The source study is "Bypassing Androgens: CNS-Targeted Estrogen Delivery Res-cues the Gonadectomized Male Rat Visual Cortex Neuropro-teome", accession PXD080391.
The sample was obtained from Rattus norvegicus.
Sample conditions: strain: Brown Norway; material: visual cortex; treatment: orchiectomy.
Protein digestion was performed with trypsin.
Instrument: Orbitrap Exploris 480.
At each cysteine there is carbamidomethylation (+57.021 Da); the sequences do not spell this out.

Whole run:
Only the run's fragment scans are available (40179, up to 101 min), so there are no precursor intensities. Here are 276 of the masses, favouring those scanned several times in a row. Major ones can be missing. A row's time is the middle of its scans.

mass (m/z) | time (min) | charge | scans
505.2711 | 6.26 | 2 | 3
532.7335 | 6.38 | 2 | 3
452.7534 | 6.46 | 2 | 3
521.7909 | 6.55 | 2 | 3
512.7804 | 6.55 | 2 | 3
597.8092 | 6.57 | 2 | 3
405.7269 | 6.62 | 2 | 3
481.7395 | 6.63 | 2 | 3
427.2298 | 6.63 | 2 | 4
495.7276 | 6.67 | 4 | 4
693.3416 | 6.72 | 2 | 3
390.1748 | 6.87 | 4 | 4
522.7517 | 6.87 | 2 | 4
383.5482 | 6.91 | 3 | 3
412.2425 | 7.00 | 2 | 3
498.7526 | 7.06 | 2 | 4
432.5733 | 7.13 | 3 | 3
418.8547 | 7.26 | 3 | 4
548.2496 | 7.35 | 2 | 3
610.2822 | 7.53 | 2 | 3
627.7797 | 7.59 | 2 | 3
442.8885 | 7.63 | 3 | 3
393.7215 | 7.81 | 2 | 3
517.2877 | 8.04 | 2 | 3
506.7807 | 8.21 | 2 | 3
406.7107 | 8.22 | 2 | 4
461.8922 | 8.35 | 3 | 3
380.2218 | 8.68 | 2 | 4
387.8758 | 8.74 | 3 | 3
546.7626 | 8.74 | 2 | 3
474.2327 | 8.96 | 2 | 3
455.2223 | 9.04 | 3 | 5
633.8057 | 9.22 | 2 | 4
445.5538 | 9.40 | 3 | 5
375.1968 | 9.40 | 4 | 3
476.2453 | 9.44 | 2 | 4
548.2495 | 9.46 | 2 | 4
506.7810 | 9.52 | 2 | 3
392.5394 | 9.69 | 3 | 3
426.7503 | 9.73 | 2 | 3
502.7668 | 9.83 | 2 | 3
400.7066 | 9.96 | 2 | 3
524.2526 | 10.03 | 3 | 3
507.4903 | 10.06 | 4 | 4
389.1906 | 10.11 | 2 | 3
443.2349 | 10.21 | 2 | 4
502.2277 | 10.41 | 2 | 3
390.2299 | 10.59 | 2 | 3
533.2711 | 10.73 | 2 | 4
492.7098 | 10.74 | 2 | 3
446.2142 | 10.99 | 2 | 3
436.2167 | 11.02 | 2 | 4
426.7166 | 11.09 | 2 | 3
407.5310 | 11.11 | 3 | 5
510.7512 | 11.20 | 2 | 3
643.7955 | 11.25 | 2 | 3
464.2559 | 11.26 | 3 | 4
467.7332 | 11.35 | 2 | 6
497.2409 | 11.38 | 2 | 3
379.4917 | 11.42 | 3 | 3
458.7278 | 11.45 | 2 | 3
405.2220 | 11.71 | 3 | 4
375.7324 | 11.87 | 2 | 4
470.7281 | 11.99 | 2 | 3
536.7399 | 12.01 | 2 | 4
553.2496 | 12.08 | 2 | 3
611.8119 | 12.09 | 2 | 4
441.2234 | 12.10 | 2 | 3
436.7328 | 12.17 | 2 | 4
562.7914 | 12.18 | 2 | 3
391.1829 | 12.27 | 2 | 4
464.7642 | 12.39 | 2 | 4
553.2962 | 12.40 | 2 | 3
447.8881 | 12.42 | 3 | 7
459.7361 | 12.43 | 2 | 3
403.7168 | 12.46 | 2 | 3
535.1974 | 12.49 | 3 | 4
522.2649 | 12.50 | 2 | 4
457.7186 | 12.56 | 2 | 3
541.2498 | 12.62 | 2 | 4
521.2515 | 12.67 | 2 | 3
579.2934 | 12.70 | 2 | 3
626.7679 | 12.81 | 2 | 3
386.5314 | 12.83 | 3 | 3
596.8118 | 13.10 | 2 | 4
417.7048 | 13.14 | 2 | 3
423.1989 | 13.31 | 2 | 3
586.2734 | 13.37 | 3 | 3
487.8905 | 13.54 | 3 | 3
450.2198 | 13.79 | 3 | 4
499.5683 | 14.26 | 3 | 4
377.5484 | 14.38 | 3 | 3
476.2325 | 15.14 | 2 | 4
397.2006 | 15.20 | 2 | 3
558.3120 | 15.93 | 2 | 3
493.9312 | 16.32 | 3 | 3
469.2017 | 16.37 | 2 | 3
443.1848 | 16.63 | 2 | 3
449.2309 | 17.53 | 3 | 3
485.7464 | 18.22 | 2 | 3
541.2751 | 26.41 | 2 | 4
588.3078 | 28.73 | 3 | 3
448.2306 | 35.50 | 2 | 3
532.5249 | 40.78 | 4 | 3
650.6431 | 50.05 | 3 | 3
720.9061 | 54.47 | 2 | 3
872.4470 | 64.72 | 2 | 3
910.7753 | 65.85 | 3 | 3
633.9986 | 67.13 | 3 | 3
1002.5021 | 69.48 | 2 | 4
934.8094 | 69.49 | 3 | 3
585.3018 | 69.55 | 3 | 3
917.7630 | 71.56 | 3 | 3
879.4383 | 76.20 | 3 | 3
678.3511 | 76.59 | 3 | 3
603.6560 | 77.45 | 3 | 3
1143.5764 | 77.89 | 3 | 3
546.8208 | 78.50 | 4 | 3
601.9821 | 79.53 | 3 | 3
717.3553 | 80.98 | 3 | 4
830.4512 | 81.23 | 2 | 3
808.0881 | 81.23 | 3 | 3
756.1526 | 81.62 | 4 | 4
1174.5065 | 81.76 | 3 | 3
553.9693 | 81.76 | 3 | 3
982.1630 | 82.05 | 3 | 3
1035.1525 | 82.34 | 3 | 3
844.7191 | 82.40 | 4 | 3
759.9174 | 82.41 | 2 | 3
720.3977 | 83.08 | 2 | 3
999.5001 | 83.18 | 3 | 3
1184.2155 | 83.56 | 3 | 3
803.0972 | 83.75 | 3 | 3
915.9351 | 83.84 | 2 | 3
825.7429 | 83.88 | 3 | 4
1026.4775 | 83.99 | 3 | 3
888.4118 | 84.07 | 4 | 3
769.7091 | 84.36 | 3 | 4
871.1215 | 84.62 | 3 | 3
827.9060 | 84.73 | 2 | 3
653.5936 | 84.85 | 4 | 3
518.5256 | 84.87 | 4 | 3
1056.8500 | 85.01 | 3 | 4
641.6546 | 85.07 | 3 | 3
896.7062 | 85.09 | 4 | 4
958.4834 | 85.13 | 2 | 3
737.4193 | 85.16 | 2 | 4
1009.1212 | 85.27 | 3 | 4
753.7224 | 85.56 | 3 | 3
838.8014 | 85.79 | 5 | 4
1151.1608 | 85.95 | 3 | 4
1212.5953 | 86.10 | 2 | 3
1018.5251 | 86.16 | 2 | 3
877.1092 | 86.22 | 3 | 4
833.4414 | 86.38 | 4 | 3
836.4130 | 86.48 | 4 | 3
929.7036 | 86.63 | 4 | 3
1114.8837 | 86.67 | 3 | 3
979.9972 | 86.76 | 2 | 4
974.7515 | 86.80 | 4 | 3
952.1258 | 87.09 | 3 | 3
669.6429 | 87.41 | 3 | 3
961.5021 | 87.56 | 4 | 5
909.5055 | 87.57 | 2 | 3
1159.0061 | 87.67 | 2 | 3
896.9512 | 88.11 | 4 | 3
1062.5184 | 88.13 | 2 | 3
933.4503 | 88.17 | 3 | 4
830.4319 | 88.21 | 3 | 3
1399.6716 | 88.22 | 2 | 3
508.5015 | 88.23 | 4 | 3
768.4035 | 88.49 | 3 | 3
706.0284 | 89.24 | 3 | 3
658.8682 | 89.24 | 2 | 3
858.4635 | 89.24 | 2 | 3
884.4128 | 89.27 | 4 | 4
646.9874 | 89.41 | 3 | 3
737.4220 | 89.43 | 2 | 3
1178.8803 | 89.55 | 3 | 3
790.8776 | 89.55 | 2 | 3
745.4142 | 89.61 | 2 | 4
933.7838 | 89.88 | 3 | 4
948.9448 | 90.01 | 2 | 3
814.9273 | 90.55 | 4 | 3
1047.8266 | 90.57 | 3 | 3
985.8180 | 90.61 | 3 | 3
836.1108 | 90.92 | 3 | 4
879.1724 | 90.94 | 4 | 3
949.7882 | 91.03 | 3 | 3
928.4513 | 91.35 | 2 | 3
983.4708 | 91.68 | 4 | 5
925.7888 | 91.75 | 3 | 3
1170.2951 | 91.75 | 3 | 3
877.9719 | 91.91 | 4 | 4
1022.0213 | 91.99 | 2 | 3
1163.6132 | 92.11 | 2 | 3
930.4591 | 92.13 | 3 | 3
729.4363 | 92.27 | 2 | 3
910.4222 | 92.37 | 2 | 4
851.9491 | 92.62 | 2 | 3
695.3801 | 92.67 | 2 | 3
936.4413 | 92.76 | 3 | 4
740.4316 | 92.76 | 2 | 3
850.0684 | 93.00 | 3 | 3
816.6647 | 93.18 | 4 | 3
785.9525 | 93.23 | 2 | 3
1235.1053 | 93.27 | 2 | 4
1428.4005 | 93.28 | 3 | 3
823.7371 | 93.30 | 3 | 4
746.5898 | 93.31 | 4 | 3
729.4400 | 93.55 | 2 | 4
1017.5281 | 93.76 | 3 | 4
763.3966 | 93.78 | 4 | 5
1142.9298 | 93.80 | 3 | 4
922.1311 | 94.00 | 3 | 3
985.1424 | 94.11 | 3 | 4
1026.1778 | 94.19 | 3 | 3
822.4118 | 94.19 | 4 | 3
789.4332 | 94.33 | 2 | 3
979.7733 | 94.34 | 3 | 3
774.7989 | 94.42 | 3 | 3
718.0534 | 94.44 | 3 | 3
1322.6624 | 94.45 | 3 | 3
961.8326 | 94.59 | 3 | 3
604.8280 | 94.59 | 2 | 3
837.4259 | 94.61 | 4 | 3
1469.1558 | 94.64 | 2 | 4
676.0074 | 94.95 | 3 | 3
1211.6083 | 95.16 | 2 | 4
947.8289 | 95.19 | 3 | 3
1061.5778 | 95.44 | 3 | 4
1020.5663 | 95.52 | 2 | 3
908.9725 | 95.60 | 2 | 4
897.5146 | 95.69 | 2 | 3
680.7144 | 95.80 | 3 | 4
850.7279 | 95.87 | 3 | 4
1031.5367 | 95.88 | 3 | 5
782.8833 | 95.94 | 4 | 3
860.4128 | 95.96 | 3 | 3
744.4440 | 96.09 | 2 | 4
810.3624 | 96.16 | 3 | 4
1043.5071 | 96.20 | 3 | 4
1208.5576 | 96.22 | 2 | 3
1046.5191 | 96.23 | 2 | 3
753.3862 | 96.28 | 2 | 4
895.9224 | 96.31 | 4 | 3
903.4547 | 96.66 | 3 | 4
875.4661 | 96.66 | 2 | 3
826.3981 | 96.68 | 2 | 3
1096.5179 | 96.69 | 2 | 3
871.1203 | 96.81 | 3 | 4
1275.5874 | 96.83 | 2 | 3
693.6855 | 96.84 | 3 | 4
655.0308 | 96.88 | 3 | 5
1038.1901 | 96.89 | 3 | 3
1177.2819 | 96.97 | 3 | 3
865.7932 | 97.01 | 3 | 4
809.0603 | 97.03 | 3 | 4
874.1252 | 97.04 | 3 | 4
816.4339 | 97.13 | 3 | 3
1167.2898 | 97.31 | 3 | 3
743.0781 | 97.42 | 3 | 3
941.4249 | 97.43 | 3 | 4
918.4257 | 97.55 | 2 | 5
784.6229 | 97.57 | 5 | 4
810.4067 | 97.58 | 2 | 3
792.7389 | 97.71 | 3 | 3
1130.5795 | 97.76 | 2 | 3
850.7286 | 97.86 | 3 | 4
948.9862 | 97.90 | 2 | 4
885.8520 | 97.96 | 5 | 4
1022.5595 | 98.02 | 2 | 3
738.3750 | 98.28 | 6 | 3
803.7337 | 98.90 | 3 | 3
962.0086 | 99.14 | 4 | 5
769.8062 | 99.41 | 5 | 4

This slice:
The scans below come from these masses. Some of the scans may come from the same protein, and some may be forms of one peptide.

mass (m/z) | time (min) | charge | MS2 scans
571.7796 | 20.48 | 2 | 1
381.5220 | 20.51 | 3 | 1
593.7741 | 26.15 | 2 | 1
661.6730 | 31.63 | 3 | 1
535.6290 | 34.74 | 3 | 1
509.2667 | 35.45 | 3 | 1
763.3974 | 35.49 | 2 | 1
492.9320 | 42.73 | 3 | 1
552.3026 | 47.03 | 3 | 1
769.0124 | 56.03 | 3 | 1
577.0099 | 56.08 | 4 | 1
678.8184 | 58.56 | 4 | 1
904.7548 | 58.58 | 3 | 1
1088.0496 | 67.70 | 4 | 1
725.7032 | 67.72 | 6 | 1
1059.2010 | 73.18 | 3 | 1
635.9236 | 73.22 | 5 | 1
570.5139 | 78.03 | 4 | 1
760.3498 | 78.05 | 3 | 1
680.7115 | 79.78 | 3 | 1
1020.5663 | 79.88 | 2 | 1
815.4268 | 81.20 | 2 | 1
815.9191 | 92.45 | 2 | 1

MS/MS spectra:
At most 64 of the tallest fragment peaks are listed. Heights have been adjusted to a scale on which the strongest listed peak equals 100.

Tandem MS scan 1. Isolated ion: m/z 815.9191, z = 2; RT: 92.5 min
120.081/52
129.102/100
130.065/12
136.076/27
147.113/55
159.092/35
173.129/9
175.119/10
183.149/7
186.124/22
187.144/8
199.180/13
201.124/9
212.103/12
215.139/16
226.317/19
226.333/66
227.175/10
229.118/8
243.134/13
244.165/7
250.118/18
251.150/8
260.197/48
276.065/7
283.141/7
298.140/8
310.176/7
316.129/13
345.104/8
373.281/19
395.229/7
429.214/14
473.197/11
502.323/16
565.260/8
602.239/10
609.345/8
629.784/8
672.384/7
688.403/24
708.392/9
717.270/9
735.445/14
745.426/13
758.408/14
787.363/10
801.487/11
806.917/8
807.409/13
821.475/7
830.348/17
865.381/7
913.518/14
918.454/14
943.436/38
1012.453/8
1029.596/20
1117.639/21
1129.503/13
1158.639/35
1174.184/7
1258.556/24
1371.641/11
Peak annotations:
m/z 147.11: y1 +K
m/z 260.20: y2 +L
m/z 373.28: y3 +I
m/z 502.32: y4 +E
m/z 688.40: y5 +W
m/z 801.49: y6 +I
m/z 1029.60: y8 +DL
m/z 1158.64: y9 +E
m/z 672.38: y11^2+ +GK
m/z 758.41: y13^2+ +GD
m/z 345.10: b4
m/z 473.20: b5 +K
m/z 602.24: b6 +E
m/z 717.27: b7 +D
m/z 830.35: b8 +L
m/z 943.44: b9 +I
m/z 565.26: b10^2+ +W
m/z 1258.56: b11 +E
m/z 629.78: b11^2+
m/z 1371.64: b12 +I
m/z 129.10: y1-H2O
m/z 806.92: parent-H2O^2+
m/z 807.41: parent-NH3^2+
m/z 186.12: int GK
m/z 199.18: int LI-CO
m/z 201.12: int DL-CO
m/z 215.14: int EI-CO
m/z 227.18: int LI
m/z 229.12: int DL
m/z 243.13: int EI
m/z 316.13: int WE
m/z 429.21: int IWE
m/z 159.09: imm(W)
Proposed peptide: N[+0.9840]GDGKEDLIWEILK
Conf.: secure
Competing matches: none close
From: Serotransferrin (Tf, P12346)

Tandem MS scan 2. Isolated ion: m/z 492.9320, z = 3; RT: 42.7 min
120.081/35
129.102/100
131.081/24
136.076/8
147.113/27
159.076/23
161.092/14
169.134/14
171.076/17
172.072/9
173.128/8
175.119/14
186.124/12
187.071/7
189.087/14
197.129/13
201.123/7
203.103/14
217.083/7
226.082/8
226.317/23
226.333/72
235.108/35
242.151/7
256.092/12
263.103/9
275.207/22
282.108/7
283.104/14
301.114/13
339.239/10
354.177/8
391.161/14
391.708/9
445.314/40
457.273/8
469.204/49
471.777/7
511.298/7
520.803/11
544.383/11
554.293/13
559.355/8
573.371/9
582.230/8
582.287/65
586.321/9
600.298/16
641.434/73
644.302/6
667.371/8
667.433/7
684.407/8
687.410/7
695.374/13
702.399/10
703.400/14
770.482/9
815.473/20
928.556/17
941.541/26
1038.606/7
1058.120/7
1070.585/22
Peak annotations:
m/z 147.11: y1 +K
m/z 275.21: y2 +K
m/z 573.37: y5 +LQG
m/z 815.47: y7 +NQ
m/z 928.56: y8 +L
m/z 159.08: b2 +GT
m/z 129.10: y1-H2O
m/z 684.41: y6-NH3
m/z 256.09: b3-H2O
m/z 644.30: b6-H2O
m/z 131.08: a2
m/z 120.08: imm(F)
Proposed peptide: GTDFQLNQLQGKK
Conf.: secure
Competing matches: none close
From: Serotransferrin (Tf, P12346)

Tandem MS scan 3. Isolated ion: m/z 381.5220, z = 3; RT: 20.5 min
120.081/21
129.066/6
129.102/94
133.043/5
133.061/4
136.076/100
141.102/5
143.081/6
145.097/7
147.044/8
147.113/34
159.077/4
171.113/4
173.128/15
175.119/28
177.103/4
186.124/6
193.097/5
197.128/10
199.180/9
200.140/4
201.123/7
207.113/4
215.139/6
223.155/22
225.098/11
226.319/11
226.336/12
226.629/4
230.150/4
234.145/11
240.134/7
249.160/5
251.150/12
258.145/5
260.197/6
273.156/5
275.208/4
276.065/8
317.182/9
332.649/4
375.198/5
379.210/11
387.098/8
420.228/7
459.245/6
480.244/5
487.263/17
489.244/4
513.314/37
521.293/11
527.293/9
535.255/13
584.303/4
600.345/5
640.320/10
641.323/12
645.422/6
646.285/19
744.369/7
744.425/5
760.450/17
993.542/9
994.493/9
Peak annotations:
m/z 147.11: y1 +K
m/z 260.20: y2 +I
m/z 420.23: y3 +C
m/z 535.26: y4 +D
m/z 230.15: b2 +KT
m/z 317.18: b3 +S
m/z 480.24: b4 +Y
m/z 129.10: y1-H2O
m/z 646.29: y5-NH3
m/z 133.04: imm(C(cam))
m/z 136.08: imm(Y)
Proposed peptide: KTSYQDCIK
Conf.: secure
Competing matches: none close
From: Serotransferrin (Tf, P12346)

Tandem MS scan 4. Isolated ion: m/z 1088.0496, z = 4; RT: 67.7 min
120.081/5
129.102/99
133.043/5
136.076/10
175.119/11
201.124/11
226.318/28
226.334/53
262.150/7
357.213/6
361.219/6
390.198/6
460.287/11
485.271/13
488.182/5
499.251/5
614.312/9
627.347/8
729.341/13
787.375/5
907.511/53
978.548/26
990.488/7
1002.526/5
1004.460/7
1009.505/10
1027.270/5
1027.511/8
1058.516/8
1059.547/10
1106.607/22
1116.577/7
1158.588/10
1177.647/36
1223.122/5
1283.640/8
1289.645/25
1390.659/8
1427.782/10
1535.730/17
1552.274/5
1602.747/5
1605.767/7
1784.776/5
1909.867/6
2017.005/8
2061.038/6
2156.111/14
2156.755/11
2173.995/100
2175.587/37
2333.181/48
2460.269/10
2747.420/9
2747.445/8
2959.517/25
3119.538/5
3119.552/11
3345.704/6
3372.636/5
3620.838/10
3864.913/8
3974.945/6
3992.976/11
Peak annotations:
m/z 175.12: y1 +R
m/z 262.15: y2 +S
m/z 361.22: y3 +V
m/z 460.29: y4 +V
m/z 907.51: y8
m/z 978.55: y9 +A
m/z 1106.61: y10 +Q
m/z 1177.65: y11 +A
m/z 1427.78: y13 +HL
m/z 2333.18: y21
m/z 2747.45: y25
m/z 2959.52: y27 +PD
m/z 3119.55: y28 +C
m/z 3345.70: y30 +LL
m/z 1158.59: y31^3+ +Q
m/z 3620.84: y32 +F
m/z 3864.91: y34 +ED
m/z 3992.98: y35 +Q
m/z 2061.04: y36^2+ +K
m/z 357.21: b3 +DLK
m/z 485.27: b4 +Q
m/z 614.31: b5 +E
m/z 729.34: b6 +D
m/z 1004.46: b8 +FQ
m/z 1390.66: b11 +LLC
m/z 1602.75: b13 +PD
m/z 2017.01: b17
m/z 1009.51: y18-H2O^2+
m/z 3974.95: y35-H2O
m/z 201.12: a2
m/z 499.25: int PDGTK
m/z 627.35: int PDGTKK
m/z 120.08: imm(F)
m/z 133.04: imm(C(cam))
Proposed peptide: DLKQEDFQLLCPDGTKKPVTEFATCHLAQAPNHVVVSR
Conf.: secure
Competing matches: none close
From: Serotransferrin (Tf, P12346)

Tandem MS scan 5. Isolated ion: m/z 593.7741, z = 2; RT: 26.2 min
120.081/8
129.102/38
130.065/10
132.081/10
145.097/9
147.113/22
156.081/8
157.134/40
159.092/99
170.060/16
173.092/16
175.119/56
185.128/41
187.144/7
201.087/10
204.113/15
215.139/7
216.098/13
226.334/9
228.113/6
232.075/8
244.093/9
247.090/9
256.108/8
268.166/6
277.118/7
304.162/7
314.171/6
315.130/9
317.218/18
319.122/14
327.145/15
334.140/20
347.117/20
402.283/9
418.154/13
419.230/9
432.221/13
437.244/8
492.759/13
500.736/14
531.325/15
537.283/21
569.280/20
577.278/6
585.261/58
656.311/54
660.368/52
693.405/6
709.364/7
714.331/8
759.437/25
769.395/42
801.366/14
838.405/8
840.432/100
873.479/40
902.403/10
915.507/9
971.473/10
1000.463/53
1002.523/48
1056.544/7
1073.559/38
Peak annotations:
m/z 175.12: y1 +R
m/z 304.16: y2 +E
m/z 432.22: y3 +Q
m/z 569.28: y4 +H
m/z 656.31: y5 +S
m/z 769.40: y6 +L
m/z 840.43: y7 +A
m/z 1000.46: y8 +C
m/z 500.74: y8^2+
m/z 347.12: b2 +WC
m/z 418.15: b3 +A
m/z 319.12: a2
m/z 585.26: parent-NH3^2+
m/z 232.08: int CA
m/z 159.09: imm(W)
Proposed peptide: WCALSHQER
Conf.: secure
Competing matches: none close
From: Serotransferrin (Tf, P12346)
Apparently also in the isolation window: IAENVEEVKR [z=2] - b2 185.13, b3 314.17, y3 402.28, y4 531.33, y5 660.37, y6 759.44, y7 873.48, y8 1002.52, y9 1073.56

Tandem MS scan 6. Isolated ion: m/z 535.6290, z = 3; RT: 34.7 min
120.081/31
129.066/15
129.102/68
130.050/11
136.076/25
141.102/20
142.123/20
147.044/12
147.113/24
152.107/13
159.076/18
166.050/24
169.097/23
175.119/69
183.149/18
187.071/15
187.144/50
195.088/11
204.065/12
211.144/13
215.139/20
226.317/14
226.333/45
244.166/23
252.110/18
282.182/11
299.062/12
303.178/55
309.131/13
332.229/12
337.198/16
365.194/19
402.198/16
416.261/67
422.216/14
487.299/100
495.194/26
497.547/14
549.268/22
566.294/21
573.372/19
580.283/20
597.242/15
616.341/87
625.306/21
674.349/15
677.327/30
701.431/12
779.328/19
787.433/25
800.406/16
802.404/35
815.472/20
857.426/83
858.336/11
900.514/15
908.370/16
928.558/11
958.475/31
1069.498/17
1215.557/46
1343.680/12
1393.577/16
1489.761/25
Against scan 2, this peptide measures about 128.09 Da heavier. Recurring here: scan 2's y1, y5, y7 and y8.
Peak annotations:
m/z 147.11: y1 +K
m/z 332.23: y3 +GK
m/z 573.37: y5 +LQ
m/z 701.43: y6 +Q
m/z 815.47: y7 +N
m/z 928.56: y8 +L
m/z 402.20: b4
m/z 549.27: b5 +F
m/z 677.33: b6 +Q
m/z 129.10: y1-H2O
m/z 169.10: b2-NH3
m/z 120.08: imm(F)
Proposed peptide: KGTDFQLNQLQGKK
Conf.: probable
Competing matches: none close
From: Serotransferrin (Tf, P12346)
Apparently also in the isolation window: APLLQEAQAK [z=2] - b3 282.18, y6 674.35, y7 787.43, y8 900.51

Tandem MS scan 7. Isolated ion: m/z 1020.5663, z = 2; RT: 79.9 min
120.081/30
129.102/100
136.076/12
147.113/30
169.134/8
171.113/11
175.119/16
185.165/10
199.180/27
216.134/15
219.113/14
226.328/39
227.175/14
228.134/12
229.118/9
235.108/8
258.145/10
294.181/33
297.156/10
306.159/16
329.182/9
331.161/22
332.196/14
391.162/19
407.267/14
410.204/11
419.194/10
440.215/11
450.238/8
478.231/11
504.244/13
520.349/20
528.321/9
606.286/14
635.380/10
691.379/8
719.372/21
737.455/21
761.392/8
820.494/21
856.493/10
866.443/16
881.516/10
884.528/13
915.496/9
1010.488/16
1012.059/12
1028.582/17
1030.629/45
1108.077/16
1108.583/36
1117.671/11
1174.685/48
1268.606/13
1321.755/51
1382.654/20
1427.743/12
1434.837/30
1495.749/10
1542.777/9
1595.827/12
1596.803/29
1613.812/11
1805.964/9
Peak annotations:
m/z 147.11: y1 +K
m/z 294.18: y2 +F
m/z 407.27: y3 +L
m/z 520.35: y4 +L
m/z 635.38: y5 +D
m/z 820.49: y7 +GK
m/z 1030.63: y9 +PL
m/z 1117.67: y10 +S
m/z 1174.69: y11 +G
m/z 1321.76: y12 +F
m/z 1434.84: y13 +L
m/z 216.13: b2 +SK
m/z 331.16: b3 +D
m/z 478.23: b4 +F
m/z 606.29: b5 +Q
m/z 719.37: b6 +L
m/z 866.44: b7 +F
m/z 1010.49: b9 +GS
m/z 129.10: y1-H2O
m/z 450.24: a4
m/z 691.38: a6
m/z 1012.06: parent-NH3^2+
m/z 199.18: int LL-CO
m/z 227.18: int LL
m/z 229.12: int DL
m/z 391.16: int DFQ
m/z 504.24: int DFQL
m/z 120.08: imm(F)
Proposed peptide: SKDFQLFGSPLGKDLLFK
Conf.: secure
Competing matches: none close
From: Serotransferrin (Tf, P12346)
Apparently also in the isolation window: LGGSLADSYLDEGFLLDKK [z=2] - b2 171.11, b3 228.13, y12 1427.74, y13 1542.78, y14 1613.81

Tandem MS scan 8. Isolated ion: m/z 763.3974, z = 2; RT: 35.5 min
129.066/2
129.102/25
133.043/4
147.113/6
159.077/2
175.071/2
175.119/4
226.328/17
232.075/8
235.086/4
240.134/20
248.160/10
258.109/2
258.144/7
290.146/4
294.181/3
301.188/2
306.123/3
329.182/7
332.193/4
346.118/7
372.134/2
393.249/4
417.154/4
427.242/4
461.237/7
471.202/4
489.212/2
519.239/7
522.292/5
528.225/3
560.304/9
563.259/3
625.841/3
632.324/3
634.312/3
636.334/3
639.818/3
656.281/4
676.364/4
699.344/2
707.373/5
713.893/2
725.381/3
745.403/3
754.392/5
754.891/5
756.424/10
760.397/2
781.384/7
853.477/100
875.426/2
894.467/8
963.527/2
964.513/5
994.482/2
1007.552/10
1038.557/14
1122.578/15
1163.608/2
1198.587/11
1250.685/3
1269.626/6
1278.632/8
Peak annotations:
m/z 147.11: y1 +K
m/z 248.16: y2 +T
m/z 634.31: y5 +RDD
m/z 781.38: y6 +F
m/z 894.47: y7 +L
m/z 1007.55: y8 +L
m/z 1122.58: y9 +D
m/z 625.84: y10^2+ +K
m/z 676.36: y11^2+ +T
m/z 175.07: b2 +SS
m/z 519.24: b5 +TKD
m/z 632.32: b6 +L
m/z 745.40: b7 +L
m/z 1163.61: b10 +FRD
m/z 1278.63: b11 +D
m/z 639.82: b11^2+
m/z 129.10: y1-H2O
m/z 258.11: b3-H2O
m/z 754.39: parent-H2O^2+
m/z 754.89: parent-H2O^2+ iso1
Proposed peptide: SSTKDLLFRDDTK
Conf.: secure
Competing matches: none close
From: Serotransferrin (Tf, P12346)

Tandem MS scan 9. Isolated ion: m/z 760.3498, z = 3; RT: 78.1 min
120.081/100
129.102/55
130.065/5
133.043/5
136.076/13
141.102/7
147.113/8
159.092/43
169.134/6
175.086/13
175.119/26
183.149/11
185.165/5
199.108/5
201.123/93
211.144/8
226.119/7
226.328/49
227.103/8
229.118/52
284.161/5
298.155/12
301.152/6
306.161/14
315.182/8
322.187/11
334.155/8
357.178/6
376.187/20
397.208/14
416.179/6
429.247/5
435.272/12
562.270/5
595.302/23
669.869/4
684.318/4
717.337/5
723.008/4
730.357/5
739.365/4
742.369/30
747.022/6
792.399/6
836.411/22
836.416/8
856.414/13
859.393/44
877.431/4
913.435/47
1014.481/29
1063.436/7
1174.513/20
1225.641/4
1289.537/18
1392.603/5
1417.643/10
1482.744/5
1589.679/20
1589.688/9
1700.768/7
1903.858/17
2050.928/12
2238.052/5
Peak annotations:
m/z 175.12: y1 +R
m/z 322.19: y2 +F
m/z 435.27: y3 +L
m/z 595.30: y4 +C
m/z 298.16: y4^2+
m/z 742.37: y5 +F
m/z 856.41: y6 +N
m/z 913.44: y7 +G
m/z 1014.48: y8 +T
m/z 1174.51: y9 +C
m/z 1289.54: y10 +D
m/z 1417.64: y11 +K
m/z 1589.68: y13 +GD
m/z 859.39: y14^2+ +K
m/z 1903.86: y15 +W
m/z 2050.93: y16 +F
m/z 684.32: y16^3+
m/z 229.12: b2 +DL
m/z 376.19: b3 +F
m/z 562.27: b4 +W
m/z 730.36: b6-NH3
m/z 201.12: a2
m/z 301.15: int KGD
m/z 306.16: int FW-CO
m/z 315.18: int WK
m/z 334.16: int FW
m/z 416.18: int GDKD
m/z 429.25: int KGDK
m/z 120.08: imm(F)
m/z 133.04: imm(C(cam))
m/z 159.09: imm(W)
Proposed peptide: DLFWKGDKDCTGNFCLFR
Conf.: secure
Competing matches: none close
From: Serotransferrin (Tf, P12346)
Apparently also in the isolation window: QDLPKDCFIVYQGHHGDVGAPIADVILPGAAYTEK [z=5] - y1 147.11, b3 357.18, y7 739.37, y8 836.42, b20 2238.05

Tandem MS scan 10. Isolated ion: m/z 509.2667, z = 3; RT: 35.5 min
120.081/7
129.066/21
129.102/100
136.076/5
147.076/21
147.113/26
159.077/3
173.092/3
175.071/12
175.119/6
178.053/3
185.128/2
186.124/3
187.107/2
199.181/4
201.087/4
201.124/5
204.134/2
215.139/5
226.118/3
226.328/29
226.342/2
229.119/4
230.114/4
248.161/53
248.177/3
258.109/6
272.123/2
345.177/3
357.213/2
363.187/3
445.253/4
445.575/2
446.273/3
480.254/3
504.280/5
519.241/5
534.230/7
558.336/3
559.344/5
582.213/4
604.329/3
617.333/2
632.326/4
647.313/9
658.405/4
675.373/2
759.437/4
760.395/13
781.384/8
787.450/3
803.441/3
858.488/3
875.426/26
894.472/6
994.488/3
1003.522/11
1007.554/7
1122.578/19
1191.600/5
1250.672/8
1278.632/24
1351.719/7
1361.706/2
The same neutral mass as scan 8, at another charge and at about the same time. Recurring here: that scan's b6, b11, y1, y2, y6, y7, y8 and y9.
Peak annotations:
m/z 147.11: y1 +K
m/z 248.16: y2 +T
m/z 363.19: y3 +D
m/z 781.38: y6 +FRD
m/z 894.47: y7 +L
m/z 1007.55: y8 +L
m/z 504.28: y8^2+
m/z 1122.58: y9 +D
m/z 1250.67: y10 +K
m/z 1351.72: y11 +T
m/z 480.25: y12^3+ +S
m/z 175.07: b2 +SS
m/z 519.24: b5 +TKD
m/z 632.33: b6 +L
m/z 1278.63: b11
m/z 129.10: y1-H2O
m/z 345.18: y3-H2O
m/z 173.09: y3-H2O^2+
m/z 617.33: y10-NH3^2+
m/z 258.11: b3-H2O
m/z 147.08: a2
m/z 604.33: a6
m/z 201.12: int DL-CO
m/z 229.12: int DL
m/z 357.21: int KDL
m/z 534.23: int FRDD
m/z 120.08: imm(F)
Proposed peptide: SSTKDLLFRDDTK
Conf.: secure
Competing matches: none close
From: Serotransferrin (Tf, P12346)

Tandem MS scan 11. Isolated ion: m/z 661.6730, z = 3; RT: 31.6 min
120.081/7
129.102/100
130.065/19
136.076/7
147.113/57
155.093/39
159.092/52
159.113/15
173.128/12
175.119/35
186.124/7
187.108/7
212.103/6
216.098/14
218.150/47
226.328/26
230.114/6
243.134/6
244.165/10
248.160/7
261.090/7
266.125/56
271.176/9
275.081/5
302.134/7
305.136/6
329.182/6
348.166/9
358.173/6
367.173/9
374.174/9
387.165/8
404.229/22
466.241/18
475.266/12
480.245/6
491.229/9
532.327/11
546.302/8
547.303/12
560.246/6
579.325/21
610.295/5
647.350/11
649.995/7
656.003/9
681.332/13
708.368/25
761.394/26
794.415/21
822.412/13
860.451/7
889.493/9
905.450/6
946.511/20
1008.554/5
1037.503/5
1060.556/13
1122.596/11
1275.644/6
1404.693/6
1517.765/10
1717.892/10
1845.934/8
Peak annotations:
m/z 147.11: y1 +K
m/z 218.15: y2 +A
m/z 404.23: y3 +W
m/z 475.27: y4 +A
m/z 546.30: y5 +A
m/z 647.35: y6 +T
m/z 761.39: y7 +N
m/z 889.49: y8 +K
m/z 946.51: y9 +G
m/z 1060.56: y10 +N
m/z 1275.64: y12 +NT
m/z 1404.69: y13 +E
m/z 1517.77: y14 +L
m/z 1717.89: y16 +TV
m/z 1845.93: y17 +Q
m/z 266.13: b2 +HQ
m/z 367.17: b3 +T
m/z 466.24: b4 +V
m/z 579.33: b5 +L
m/z 708.37: b6 +E
m/z 822.41: b7 +N
m/z 1037.50: b9 +TN
m/z 129.10: y1-H2O
m/z 905.45: b8-H2O
m/z 656.00: parent-NH3^3+
m/z 186.12: int GK
m/z 212.10: int QT-H2O
m/z 216.10: int NT
m/z 230.11: int QT
m/z 243.13: int LE
m/z 329.18: int QTV
m/z 358.17: int NTAA
m/z 387.17: int NTNG
m/z 159.09: imm(W)
Proposed peptide: HQTVLENTNGKNTAAWAK
Conf.: secure
Competing matches: none close
From: Serotransferrin (Tf, P12346)
Apparently also in the isolation window: AKNTIIATGGYGR [z=2] - y1 175.12, y6 610.30, y7 681.33, y8 794.42, y10 1008.55, y11 1122.60

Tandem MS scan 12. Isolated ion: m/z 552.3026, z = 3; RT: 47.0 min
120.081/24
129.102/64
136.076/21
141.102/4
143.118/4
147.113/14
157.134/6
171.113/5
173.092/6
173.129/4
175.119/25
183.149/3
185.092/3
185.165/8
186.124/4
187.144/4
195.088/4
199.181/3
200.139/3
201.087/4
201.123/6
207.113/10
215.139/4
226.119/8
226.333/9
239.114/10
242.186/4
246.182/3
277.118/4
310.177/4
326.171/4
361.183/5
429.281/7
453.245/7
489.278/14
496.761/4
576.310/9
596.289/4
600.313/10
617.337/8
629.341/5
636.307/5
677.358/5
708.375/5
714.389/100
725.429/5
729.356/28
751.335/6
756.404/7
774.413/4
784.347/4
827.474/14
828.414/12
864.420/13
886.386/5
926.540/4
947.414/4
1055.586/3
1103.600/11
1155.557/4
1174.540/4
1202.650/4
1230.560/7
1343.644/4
Peak annotations:
m/z 175.12: y1 +R
m/z 361.18: y3 +AD
m/z 489.28: y4 +K
m/z 617.34: y5 +Q
m/z 714.39: y6 +P
m/z 827.47: y7 +L
m/z 926.54: y8 +V
m/z 1055.59: y9 +E
m/z 1202.65: y10 +F
m/z 239.11: b2 +HT
m/z 453.25: b4 +TI
m/z 600.31: b5 +F
m/z 729.36: b6 +E
m/z 187.14: int TI-CO
m/z 200.14: int KA
m/z 215.14: int TI
m/z 226.12: int PQ
m/z 277.12: int FE
m/z 120.08: imm(F)
Proposed peptide: HTTIFEVLPQKADR
Conf.: secure
Competing matches: none close
From: Serotransferrin (Tf, P12346)

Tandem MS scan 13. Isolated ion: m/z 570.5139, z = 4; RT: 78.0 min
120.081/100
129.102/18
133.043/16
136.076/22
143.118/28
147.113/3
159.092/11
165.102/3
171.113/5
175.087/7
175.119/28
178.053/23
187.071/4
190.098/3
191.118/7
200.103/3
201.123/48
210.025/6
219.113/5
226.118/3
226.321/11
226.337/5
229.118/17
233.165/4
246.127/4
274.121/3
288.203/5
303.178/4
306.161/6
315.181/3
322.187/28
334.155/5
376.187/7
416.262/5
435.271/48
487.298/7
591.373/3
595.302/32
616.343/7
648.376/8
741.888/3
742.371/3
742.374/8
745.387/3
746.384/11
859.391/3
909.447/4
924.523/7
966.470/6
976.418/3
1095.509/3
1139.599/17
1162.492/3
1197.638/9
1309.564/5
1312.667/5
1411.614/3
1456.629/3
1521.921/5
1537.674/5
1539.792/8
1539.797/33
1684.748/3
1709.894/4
The same neutral mass as scan 9, in a different charge state and at about the same time. Shared peaks include that scan's b2, b3, y1, y2, y3, y4, y5 and y14^2+.
Peak annotations:
m/z 175.12: y1 +R
m/z 322.19: y2 +F
m/z 435.27: y3 +L
m/z 595.30: y4 +C
m/z 742.37: y5 +F
m/z 859.39: y14^2+
m/z 229.12: b2 +DL
m/z 376.19: b3 +F
m/z 1537.67: b13
m/z 1684.75: b14 +F
m/z 201.12: a2
m/z 246.13: int CL-CO
m/z 274.12: int CL
m/z 306.16: int FW-CO
m/z 315.18: int WK
m/z 334.16: int FW
m/z 120.08: imm(F)
m/z 133.04: imm(C(cam))
m/z 159.09: imm(W)
Proposed peptide: DLFWKGDKDCTGNFCLFR
Conf.: probable
Competing matches: none close
From: Serotransferrin (Tf, P12346)

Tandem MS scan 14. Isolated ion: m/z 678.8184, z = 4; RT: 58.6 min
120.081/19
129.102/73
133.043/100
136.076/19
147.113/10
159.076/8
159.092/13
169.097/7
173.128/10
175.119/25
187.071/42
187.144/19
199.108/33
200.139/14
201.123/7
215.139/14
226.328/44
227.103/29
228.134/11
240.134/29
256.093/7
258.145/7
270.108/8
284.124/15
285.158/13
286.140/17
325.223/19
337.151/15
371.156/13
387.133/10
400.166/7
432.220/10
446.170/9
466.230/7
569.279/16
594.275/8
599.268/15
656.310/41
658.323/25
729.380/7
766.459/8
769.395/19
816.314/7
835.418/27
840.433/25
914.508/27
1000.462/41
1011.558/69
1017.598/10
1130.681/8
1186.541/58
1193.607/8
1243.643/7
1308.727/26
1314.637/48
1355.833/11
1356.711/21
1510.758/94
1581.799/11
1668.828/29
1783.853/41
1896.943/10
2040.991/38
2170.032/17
Against scan 5, this peptide measures about 1525.71 Da heavier. Shared peaks include scan 5's y1, y3, y4, y5, y6, y7 and y8.
Peak annotations:
m/z 175.12: y1 +R
m/z 432.22: y3 +QE
m/z 569.28: y4 +H
m/z 656.31: y5 +S
m/z 769.40: y6 +L
m/z 840.43: y7 +A
m/z 1000.46: y8 +C
m/z 1186.54: y9 +W
m/z 1314.64: y10 +K
m/z 1510.76: y12 +PV
m/z 1581.80: y13 +A
m/z 1668.83: y14 +S
m/z 1783.85: y15 +D
m/z 1896.94: y16 +I
m/z 2040.99: y18 +GS
m/z 2170.03: y19 +E
m/z 187.07: b2 +EG
m/z 286.14: b3 +V
m/z 446.17: b4 +C
m/z 816.31: b8
m/z 159.08: a2
m/z 258.15: a3
m/z 169.10: int AP
m/z 173.13: int SI-CO
m/z 199.11: int PE-CO
m/z 201.12: int SI
m/z 227.10: int PE
m/z 284.12: int PEG
m/z 325.22: int PVK
m/z 371.16: int PEGS
m/z 387.13: int CPE
m/z 599.27: int PEGSID
m/z 133.04: imm(C(cam))
m/z 159.09: imm(W)
Proposed peptide: EGVCPEGSIDSAPVKWCALSHQER
Conf.: secure
Competing matches: none close
From: Serotransferrin (Tf, P12346)

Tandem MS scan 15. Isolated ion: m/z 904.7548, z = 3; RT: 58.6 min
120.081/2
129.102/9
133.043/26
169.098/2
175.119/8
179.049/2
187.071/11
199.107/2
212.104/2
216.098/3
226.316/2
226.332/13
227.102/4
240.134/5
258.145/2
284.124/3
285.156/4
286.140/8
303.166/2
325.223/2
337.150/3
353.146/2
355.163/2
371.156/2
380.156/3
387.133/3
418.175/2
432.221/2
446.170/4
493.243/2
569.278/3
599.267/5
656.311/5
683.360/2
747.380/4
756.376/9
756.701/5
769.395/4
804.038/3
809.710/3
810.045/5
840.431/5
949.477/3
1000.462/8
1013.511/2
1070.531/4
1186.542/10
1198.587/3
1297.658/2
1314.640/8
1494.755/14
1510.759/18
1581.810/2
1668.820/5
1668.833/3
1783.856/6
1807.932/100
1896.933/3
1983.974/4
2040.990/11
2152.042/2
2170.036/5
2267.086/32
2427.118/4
Same neutral mass as scan 14, at another charge and at about the same time. Shared peaks include that scan's y9, y10, y12, y14, y15, y16, y18 and y19.
Peak annotations:
m/z 175.12: y1 +R
m/z 432.22: y3 +QE
m/z 569.28: y4 +H
m/z 656.31: y5 +S
m/z 769.40: y6 +L
m/z 840.43: y7 +A
m/z 1000.46: y8 +C
m/z 1186.54: y9 +W
m/z 1314.64: y10 +K
m/z 1510.76: y12 +PV
m/z 1668.83: y14 +SA
m/z 1783.86: y15 +D
m/z 1896.93: y16 +I
m/z 1983.97: y17 +S
m/z 2040.99: y18 +G
m/z 2170.04: y19 +E
m/z 2267.09: y20 +P
m/z 2427.12: y21 +C
m/z 809.71: y21^3+
m/z 187.07: b2 +EG
m/z 286.14: b3 +V
m/z 446.17: b4 +C
m/z 2152.04: y19-H2O
m/z 258.15: a3
m/z 418.18: a4
m/z 284.12: int PEG
m/z 325.22: int PVK
m/z 371.16: int PEGS
m/z 387.13: int CPE
m/z 599.27: int PEGSID
m/z 133.04: imm(C(cam))
m/z 810.05: y21^3+ iso1
Proposed peptide: EGVCPEGSIDSAPVKWCALSHQER
Conf.: secure
Competing matches: none close
From: Serotransferrin (Tf, P12346)

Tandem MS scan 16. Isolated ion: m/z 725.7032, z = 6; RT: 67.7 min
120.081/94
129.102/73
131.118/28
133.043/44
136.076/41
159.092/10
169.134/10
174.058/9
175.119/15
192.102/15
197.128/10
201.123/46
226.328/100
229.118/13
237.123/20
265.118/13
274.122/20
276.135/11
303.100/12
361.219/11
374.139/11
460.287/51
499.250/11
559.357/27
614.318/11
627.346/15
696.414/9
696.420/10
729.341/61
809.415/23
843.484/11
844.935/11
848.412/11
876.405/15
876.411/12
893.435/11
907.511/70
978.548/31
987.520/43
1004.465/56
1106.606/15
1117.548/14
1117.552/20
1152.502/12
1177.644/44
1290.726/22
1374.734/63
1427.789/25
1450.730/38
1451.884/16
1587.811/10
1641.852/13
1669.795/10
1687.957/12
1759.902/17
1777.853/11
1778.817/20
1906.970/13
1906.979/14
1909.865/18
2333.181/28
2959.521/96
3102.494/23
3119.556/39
Same neutral mass as scan 4, at another charge and at about the same time. Shared peaks include scan 4's y8, y9, y10, y11, y13, y21, y27 and y28.
Peak annotations:
m/z 175.12: y1 +R
m/z 361.22: y3 +VS
m/z 460.29: y4 +V
m/z 559.36: y5 +V
m/z 696.41: y6 +H
m/z 907.51: y8 +PN
m/z 978.55: y9 +A
m/z 1106.61: y10 +Q
m/z 1177.64: y11 +A
m/z 1290.73: y12 +L
m/z 1427.79: y13 +H
m/z 1587.81: y14 +C
m/z 844.94: y15^2+ +T
m/z 1759.90: y16 +A
m/z 1906.97: y17 +F
m/z 2333.18: y21
m/z 2959.52: y27
m/z 3119.56: y28 +C
m/z 229.12: b2 +DL
m/z 614.32: b5 +KQE
m/z 729.34: b6 +D
m/z 876.41: b7 +F
m/z 1004.47: b8 +Q
m/z 1117.55: b9 +L
m/z 201.12: a2
m/z 848.41: a7
m/z 169.13: int PV-CO
m/z 197.13: int PV
m/z 274.12: int LC
m/z 276.14: int FQ
m/z 499.25: int PDGTK
m/z 627.35: int PDGTKK
m/z 120.08: imm(F)
m/z 133.04: imm(C(cam))
Proposed peptide: DLKQEDFQLLCPDGTKKPVTEFATCHLAQAPNHVVVSR
Conf.: secure
Competing matches: none close
From: Serotransferrin (Tf, P12346)

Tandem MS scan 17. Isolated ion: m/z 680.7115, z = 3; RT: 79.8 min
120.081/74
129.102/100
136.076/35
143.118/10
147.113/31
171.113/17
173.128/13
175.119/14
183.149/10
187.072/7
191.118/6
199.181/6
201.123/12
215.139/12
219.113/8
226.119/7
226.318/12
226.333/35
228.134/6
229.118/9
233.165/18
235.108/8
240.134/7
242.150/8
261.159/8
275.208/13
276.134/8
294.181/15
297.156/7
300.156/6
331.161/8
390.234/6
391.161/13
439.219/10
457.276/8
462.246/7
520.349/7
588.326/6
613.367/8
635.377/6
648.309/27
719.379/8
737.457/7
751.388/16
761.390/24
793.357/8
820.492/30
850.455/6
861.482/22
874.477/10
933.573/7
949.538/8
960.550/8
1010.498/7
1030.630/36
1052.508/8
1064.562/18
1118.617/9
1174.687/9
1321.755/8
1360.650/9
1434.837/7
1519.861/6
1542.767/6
The same neutral mass as scan 7, in a different charge state and at about the same time. Recurring here: scan 7's y2, y4, y5, y7, y9, y11, y12 and y13.
Peak annotations:
m/z 147.11: y1 +K
m/z 294.18: y2 +F
m/z 520.35: y4 +LL
m/z 635.38: y5 +D
m/z 820.49: y7 +GK
m/z 933.57: y8 +L
m/z 1030.63: y9 +P
m/z 1174.69: y11 +GS
m/z 1321.76: y12 +F
m/z 1434.84: y13 +L
m/z 331.16: b3 +SKD
m/z 719.38: b6 +FQL
m/z 1010.50: b9 +FGS
m/z 129.10: y1-H2O
m/z 390.23: y3-NH3
m/z 391.16: int DFQ
m/z 120.08: imm(F)
Proposed peptide: SKDFQLFGSPLGKDLLFK
Conf.: secure
Competing matches: none close
From: Serotransferrin (Tf, P12346)
Apparently also in the isolation window: HGPAVADLLLQAYQFHAASPLHYAK [z=4] - b5 462.25, b7 648.31, b8 761.39, b9 874.48

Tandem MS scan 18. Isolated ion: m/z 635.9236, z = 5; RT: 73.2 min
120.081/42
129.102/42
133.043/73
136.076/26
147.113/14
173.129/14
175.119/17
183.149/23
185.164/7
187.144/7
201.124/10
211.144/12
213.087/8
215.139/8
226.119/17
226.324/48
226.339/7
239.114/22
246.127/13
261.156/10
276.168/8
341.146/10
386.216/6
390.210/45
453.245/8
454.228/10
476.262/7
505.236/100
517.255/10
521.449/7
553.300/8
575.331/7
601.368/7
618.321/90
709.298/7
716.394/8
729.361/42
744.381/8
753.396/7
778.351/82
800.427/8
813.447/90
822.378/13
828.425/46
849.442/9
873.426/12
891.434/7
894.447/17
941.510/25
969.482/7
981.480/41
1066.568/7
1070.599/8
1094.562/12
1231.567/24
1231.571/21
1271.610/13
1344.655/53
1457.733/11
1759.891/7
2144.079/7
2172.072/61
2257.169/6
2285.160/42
Against scan 12, the neutral mass is about 1520.70 Da heavier. Shared peaks include that scan's b2, b4, b6 and y1.
Peak annotations:
m/z 175.12: y1 +R
m/z 276.17: y2 +T
m/z 390.21: y3 +N
m/z 505.24: y4 +D
m/z 618.32: y5 +L
m/z 778.35: y6 +C
m/z 891.43: y7 +L
m/z 239.11: b2 +HT
m/z 453.25: b4 +TI
m/z 729.36: b6 +FE
m/z 828.43: b7 +V
m/z 941.51: b8 +L
m/z 2172.07: b18
m/z 2285.16: b19 +L
m/z 873.43: y7-H2O
m/z 800.43: a7
m/z 2144.08: a18
m/z 2257.17: a19
m/z 183.15: int LP-CO
m/z 187.14: int TI-CO
m/z 211.14: int LP
m/z 215.14: int TI
m/z 226.12: int PQ
m/z 120.08: imm(F)
m/z 133.04: imm(C(cam))
m/z 136.08: imm(Y)
Proposed peptide: HTTIFEVLPQKADRDQYELLCLDNTR
Conf.: secure
Competing matches: none close
From: Serotransferrin (Tf, P12346)

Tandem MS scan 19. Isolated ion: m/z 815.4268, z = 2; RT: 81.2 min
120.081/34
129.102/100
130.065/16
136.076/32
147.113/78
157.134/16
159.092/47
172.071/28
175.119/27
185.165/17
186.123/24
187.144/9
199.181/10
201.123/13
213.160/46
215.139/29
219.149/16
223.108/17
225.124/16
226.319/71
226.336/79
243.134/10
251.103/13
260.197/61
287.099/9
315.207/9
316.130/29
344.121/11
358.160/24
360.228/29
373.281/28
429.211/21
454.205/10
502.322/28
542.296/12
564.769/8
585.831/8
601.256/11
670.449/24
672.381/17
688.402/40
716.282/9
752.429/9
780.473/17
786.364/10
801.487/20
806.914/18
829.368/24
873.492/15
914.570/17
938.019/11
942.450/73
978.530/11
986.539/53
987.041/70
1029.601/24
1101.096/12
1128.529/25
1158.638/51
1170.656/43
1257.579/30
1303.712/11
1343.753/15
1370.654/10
Relative to scan 1, the neutral mass is about 0.98 Da lighter. Recurring here: that scan's y2, y3, y4, y5, y6, y8, y9 and y11^2+. Shifted by that mass: that scan's b4 to 344.12, b6 to 601.26, b7 to 716.28, b8 to 829.37, b9 to 942.45.
Peak annotations:
m/z 147.11: y1 +K
m/z 260.20: y2 +L
m/z 373.28: y3 +I
m/z 502.32: y4 +E
m/z 688.40: y5 +W
m/z 801.49: y6 +I
m/z 914.57: y7 +L
m/z 1029.60: y8 +D
m/z 1158.64: y9 +E
m/z 1343.75: y11 +GK
m/z 672.38: y11^2+
m/z 172.07: b2 +NG
m/z 287.10: b3 +D
m/z 344.12: b4 +G
m/z 601.26: b6 +KE
m/z 716.28: b7 +D
m/z 829.37: b8 +L
m/z 942.45: b9 +I
m/z 1128.53: b10 +W
m/z 564.77: b10^2+
m/z 1257.58: b11 +E
m/z 1370.65: b12 +I
m/z 129.10: y1-H2O
m/z 454.21: b5-H2O
m/z 806.91: parent-NH3^2+
m/z 186.12: int GK
m/z 215.14: int EI-CO
m/z 225.12: int EI-H2O
m/z 243.13: int EI
m/z 316.13: int WE
m/z 358.16: int EDL
m/z 429.21: int IWE
m/z 542.30: int LIWE
m/z 159.09: imm(W)
Proposed peptide: NGDGKEDLIWEILK
Conf.: secure
Competing matches: none close
From: Serotransferrin (Tf, P12346)

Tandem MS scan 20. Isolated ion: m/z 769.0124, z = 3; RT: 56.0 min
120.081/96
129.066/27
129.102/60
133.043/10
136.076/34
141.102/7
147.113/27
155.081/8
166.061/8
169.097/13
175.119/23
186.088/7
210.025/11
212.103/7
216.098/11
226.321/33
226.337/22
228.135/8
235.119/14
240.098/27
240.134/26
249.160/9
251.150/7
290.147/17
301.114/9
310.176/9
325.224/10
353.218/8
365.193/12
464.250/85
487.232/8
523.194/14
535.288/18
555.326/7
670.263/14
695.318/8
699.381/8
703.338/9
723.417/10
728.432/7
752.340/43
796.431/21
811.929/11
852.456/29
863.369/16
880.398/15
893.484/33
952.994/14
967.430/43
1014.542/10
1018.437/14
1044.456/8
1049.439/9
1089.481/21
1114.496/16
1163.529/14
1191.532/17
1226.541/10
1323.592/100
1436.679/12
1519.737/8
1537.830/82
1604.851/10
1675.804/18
Peak annotations:
m/z 147.11: y1 +K
m/z 310.18: y2 +Y
m/z 464.25: y4 +PG
m/z 535.29: y5 +A
m/z 695.32: y6 +C
m/z 752.34: y7 +G
m/z 880.40: y8 +Q
m/z 967.43: y9 +S
m/z 1114.50: y10 +F
m/z 228.14: b2 +IN
m/z 365.19: b3 +H
m/z 1044.46: b8
m/z 1191.53: b9 +F
m/z 129.10: y1-H2O
m/z 863.37: y8-NH3
m/z 1163.53: a9
m/z 120.08: imm(F)
m/z 133.04: imm(C(cam))
m/z 136.08: imm(Y)
Proposed peptide: INHCKFDEFFSQGCAPGYK
Conf.: secure
Competing matches: none close
From: Serotransferrin (Tf, P12346)

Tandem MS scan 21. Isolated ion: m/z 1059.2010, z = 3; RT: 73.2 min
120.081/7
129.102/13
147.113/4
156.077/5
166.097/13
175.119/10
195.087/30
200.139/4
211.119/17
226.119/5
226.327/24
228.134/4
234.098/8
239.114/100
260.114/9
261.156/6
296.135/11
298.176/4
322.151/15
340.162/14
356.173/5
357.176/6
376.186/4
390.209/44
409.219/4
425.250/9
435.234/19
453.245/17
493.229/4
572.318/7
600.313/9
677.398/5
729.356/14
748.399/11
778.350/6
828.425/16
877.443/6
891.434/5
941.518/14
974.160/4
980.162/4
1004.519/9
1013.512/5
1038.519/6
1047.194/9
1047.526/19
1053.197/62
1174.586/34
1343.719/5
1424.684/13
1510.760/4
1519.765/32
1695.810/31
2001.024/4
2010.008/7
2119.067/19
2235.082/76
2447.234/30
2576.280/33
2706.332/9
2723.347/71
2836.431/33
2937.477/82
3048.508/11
Same neutral mass as scan 18, at another charge and at about the same time. The peaks in common include that scan's b4, b6, b7, b8, y1, y3, y6 and y7.
Peak annotations:
m/z 175.12: y1 +R
m/z 390.21: y3 +NT
m/z 778.35: y6 +CLD
m/z 891.43: y7 +L
m/z 1004.52: y8 +L
m/z 1424.68: y11 +QYE
m/z 1695.81: y13 +RD
m/z 2235.08: y18
m/z 1174.59: y19^2+ +L
m/z 2447.23: y20 +V
m/z 2576.28: y21 +E
m/z 2723.35: y22 +F
m/z 2836.43: y23 +I
m/z 2937.48: y24 +T
m/z 1519.77: y25^2+ +T
m/z 239.11: b2 +HT
m/z 340.16: b3 +T
m/z 453.25: b4 +I
m/z 600.31: b5 +F
m/z 729.36: b6 +E
m/z 828.43: b7 +V
m/z 941.52: b8 +L
m/z 2706.33: y22-NH3
m/z 1510.76: y25-H2O^2+
m/z 322.15: b3-H2O
m/z 435.23: b4-H2O
m/z 356.17: b6-H2O^2+
m/z 1013.51: b17-NH3^2+
m/z 211.12: a2
m/z 425.25: a4
m/z 572.32: a5
m/z 1053.20: parent-H2O^3+
m/z 200.14: int KA
m/z 226.12: int PQ
m/z 376.19: int FEV
m/z 120.08: imm(F)
Proposed peptide: HTTIFEVLPQKADRDQYELLCLDNTR
Conf.: secure
Competing matches: none close
From: Serotransferrin (Tf, P12346)

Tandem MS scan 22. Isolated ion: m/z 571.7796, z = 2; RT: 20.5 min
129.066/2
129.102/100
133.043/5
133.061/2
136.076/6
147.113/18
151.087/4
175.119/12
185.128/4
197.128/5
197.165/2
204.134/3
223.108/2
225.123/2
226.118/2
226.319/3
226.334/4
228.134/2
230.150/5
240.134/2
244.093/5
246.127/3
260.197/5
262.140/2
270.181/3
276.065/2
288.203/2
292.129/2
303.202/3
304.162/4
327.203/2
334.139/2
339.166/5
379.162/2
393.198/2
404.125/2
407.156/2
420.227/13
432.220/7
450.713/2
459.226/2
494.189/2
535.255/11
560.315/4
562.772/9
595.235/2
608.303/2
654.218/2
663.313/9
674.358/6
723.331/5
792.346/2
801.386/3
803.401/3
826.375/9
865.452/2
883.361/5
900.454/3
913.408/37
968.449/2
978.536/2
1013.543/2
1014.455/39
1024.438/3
Same neutral mass as scan 3, at another charge and at about the same time. Shared peaks include that scan's b2, y1, y2, y3 and y4.
Peak annotations:
m/z 147.11: y1 +K
m/z 260.20: y2 +I
m/z 420.23: y3 +C
m/z 535.26: y4 +D
m/z 663.31: y5 +Q
m/z 826.38: y6 +Y
m/z 913.41: y7 +S
m/z 1014.46: y8 +T
m/z 230.15: b2 +KT
m/z 608.30: b5 +SYQ
m/z 723.33: b6 +D
m/z 883.36: b7 +C
m/z 129.10: y1-H2O
m/z 562.77: parent-H2O^2+
m/z 244.09: int QD
m/z 276.07: int DC
m/z 292.13: int YQ
m/z 379.16: int SYQ
m/z 404.13: int QDC
m/z 407.16: int YQD
m/z 494.19: int SYQD
m/z 133.04: imm(C(cam))
m/z 136.08: imm(Y)
Proposed peptide: KTSYQDCIK
Conf.: secure
Competing matches: none close
From: Serotransferrin (Tf, P12346)

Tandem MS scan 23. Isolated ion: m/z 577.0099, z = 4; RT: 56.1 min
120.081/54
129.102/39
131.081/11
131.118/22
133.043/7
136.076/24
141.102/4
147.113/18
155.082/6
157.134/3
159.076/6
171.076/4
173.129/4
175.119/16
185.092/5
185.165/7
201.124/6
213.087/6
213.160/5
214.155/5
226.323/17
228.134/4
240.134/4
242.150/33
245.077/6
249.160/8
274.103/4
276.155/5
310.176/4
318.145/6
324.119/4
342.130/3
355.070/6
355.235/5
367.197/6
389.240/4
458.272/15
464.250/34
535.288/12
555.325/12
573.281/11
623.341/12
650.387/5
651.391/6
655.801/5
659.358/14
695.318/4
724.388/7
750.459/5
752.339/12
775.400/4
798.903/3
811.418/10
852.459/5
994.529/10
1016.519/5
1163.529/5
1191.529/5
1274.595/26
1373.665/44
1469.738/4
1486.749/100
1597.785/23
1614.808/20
The same neutral mass as scan 20, at another charge and at about the same time. Recurring here: scan 20's b2, b9, y1, y2, y4, y5, y6 and y7.
Peak annotations:
m/z 147.11: y1 +K
m/z 310.18: y2 +Y
m/z 367.20: y3 +G
m/z 464.25: y4 +P
m/z 535.29: y5 +A
m/z 695.32: y6 +C
m/z 752.34: y7 +G
m/z 228.13: b2 +IN
m/z 1191.53: b9
m/z 129.10: y1-H2O
m/z 1163.53: a9
m/z 318.15: int PGY
m/z 120.08: imm(F)
m/z 133.04: imm(C(cam))
m/z 136.08: imm(Y)
Proposed peptide: INHCKFDEFFSQGCAPGYK
Conf.: secure
Competing matches: none close
From: Serotransferrin (Tf, P12346)

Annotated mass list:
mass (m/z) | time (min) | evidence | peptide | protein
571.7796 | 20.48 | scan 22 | KTSYQDCIK | Tf
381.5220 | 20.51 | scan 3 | KTSYQDCIK | Tf
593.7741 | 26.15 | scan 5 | WCALSHQER | Tf
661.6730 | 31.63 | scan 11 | HQTVLENTNGKNTAAWAK | Tf
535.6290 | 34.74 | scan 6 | KGTDFQLNQLQGKK | Tf
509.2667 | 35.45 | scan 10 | SSTKDLLFRDDTK | Tf
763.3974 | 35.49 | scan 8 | SSTKDLLFRDDTK | Tf
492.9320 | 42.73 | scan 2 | GTDFQLNQLQGKK | Tf
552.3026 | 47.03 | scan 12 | HTTIFEVLPQKADR | Tf
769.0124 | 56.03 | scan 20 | INHCKFDEFFSQGCAPGYK | Tf
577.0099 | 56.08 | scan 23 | INHCKFDEFFSQGCAPGYK | Tf
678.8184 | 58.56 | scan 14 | EGVCPEGSIDSAPVKWCALSHQER | Tf
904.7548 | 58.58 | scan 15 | EGVCPEGSIDSAPVKWCALSHQER | Tf
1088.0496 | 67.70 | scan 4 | DLKQEDFQLLCPDGTKKPVTEFATCHLAQAPNHVVVSR | Tf
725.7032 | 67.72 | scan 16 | DLKQEDFQLLCPDGTKKPVTEFATCHLAQAPNHVVVSR | Tf
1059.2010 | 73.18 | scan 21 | HTTIFEVLPQKADRDQYELLCLDNTR | Tf
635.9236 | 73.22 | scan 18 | HTTIFEVLPQKADRDQYELLCLDNTR | Tf
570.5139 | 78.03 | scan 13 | DLFWKGDKDCTGNFCLFR | Tf
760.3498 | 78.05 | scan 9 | DLFWKGDKDCTGNFCLFR | Tf
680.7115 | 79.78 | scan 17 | SKDFQLFGSPLGKDLLFK | Tf
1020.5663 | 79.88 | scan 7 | SKDFQLFGSPLGKDLLFK | Tf
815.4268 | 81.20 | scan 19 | NGDGKEDLIWEILK | Tf
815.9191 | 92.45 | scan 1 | N[+0.9840]GDGKEDLIWEILK | Tf

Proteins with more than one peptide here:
- Scans 1, 2, 3, 4, 5, 6, 7, 8, 9, 10, 11, 12, 13, 14, 15, 16, 17, 18, 19, 20, 21, 22 and 23: 14 peptides of Serotransferrin (Tf, P12346). These scans cover residues 61-69, 122-135, 226-251, 274-287, 298-315, 347-370, 492-510, 554-609 and 625-655 of its 698 residues.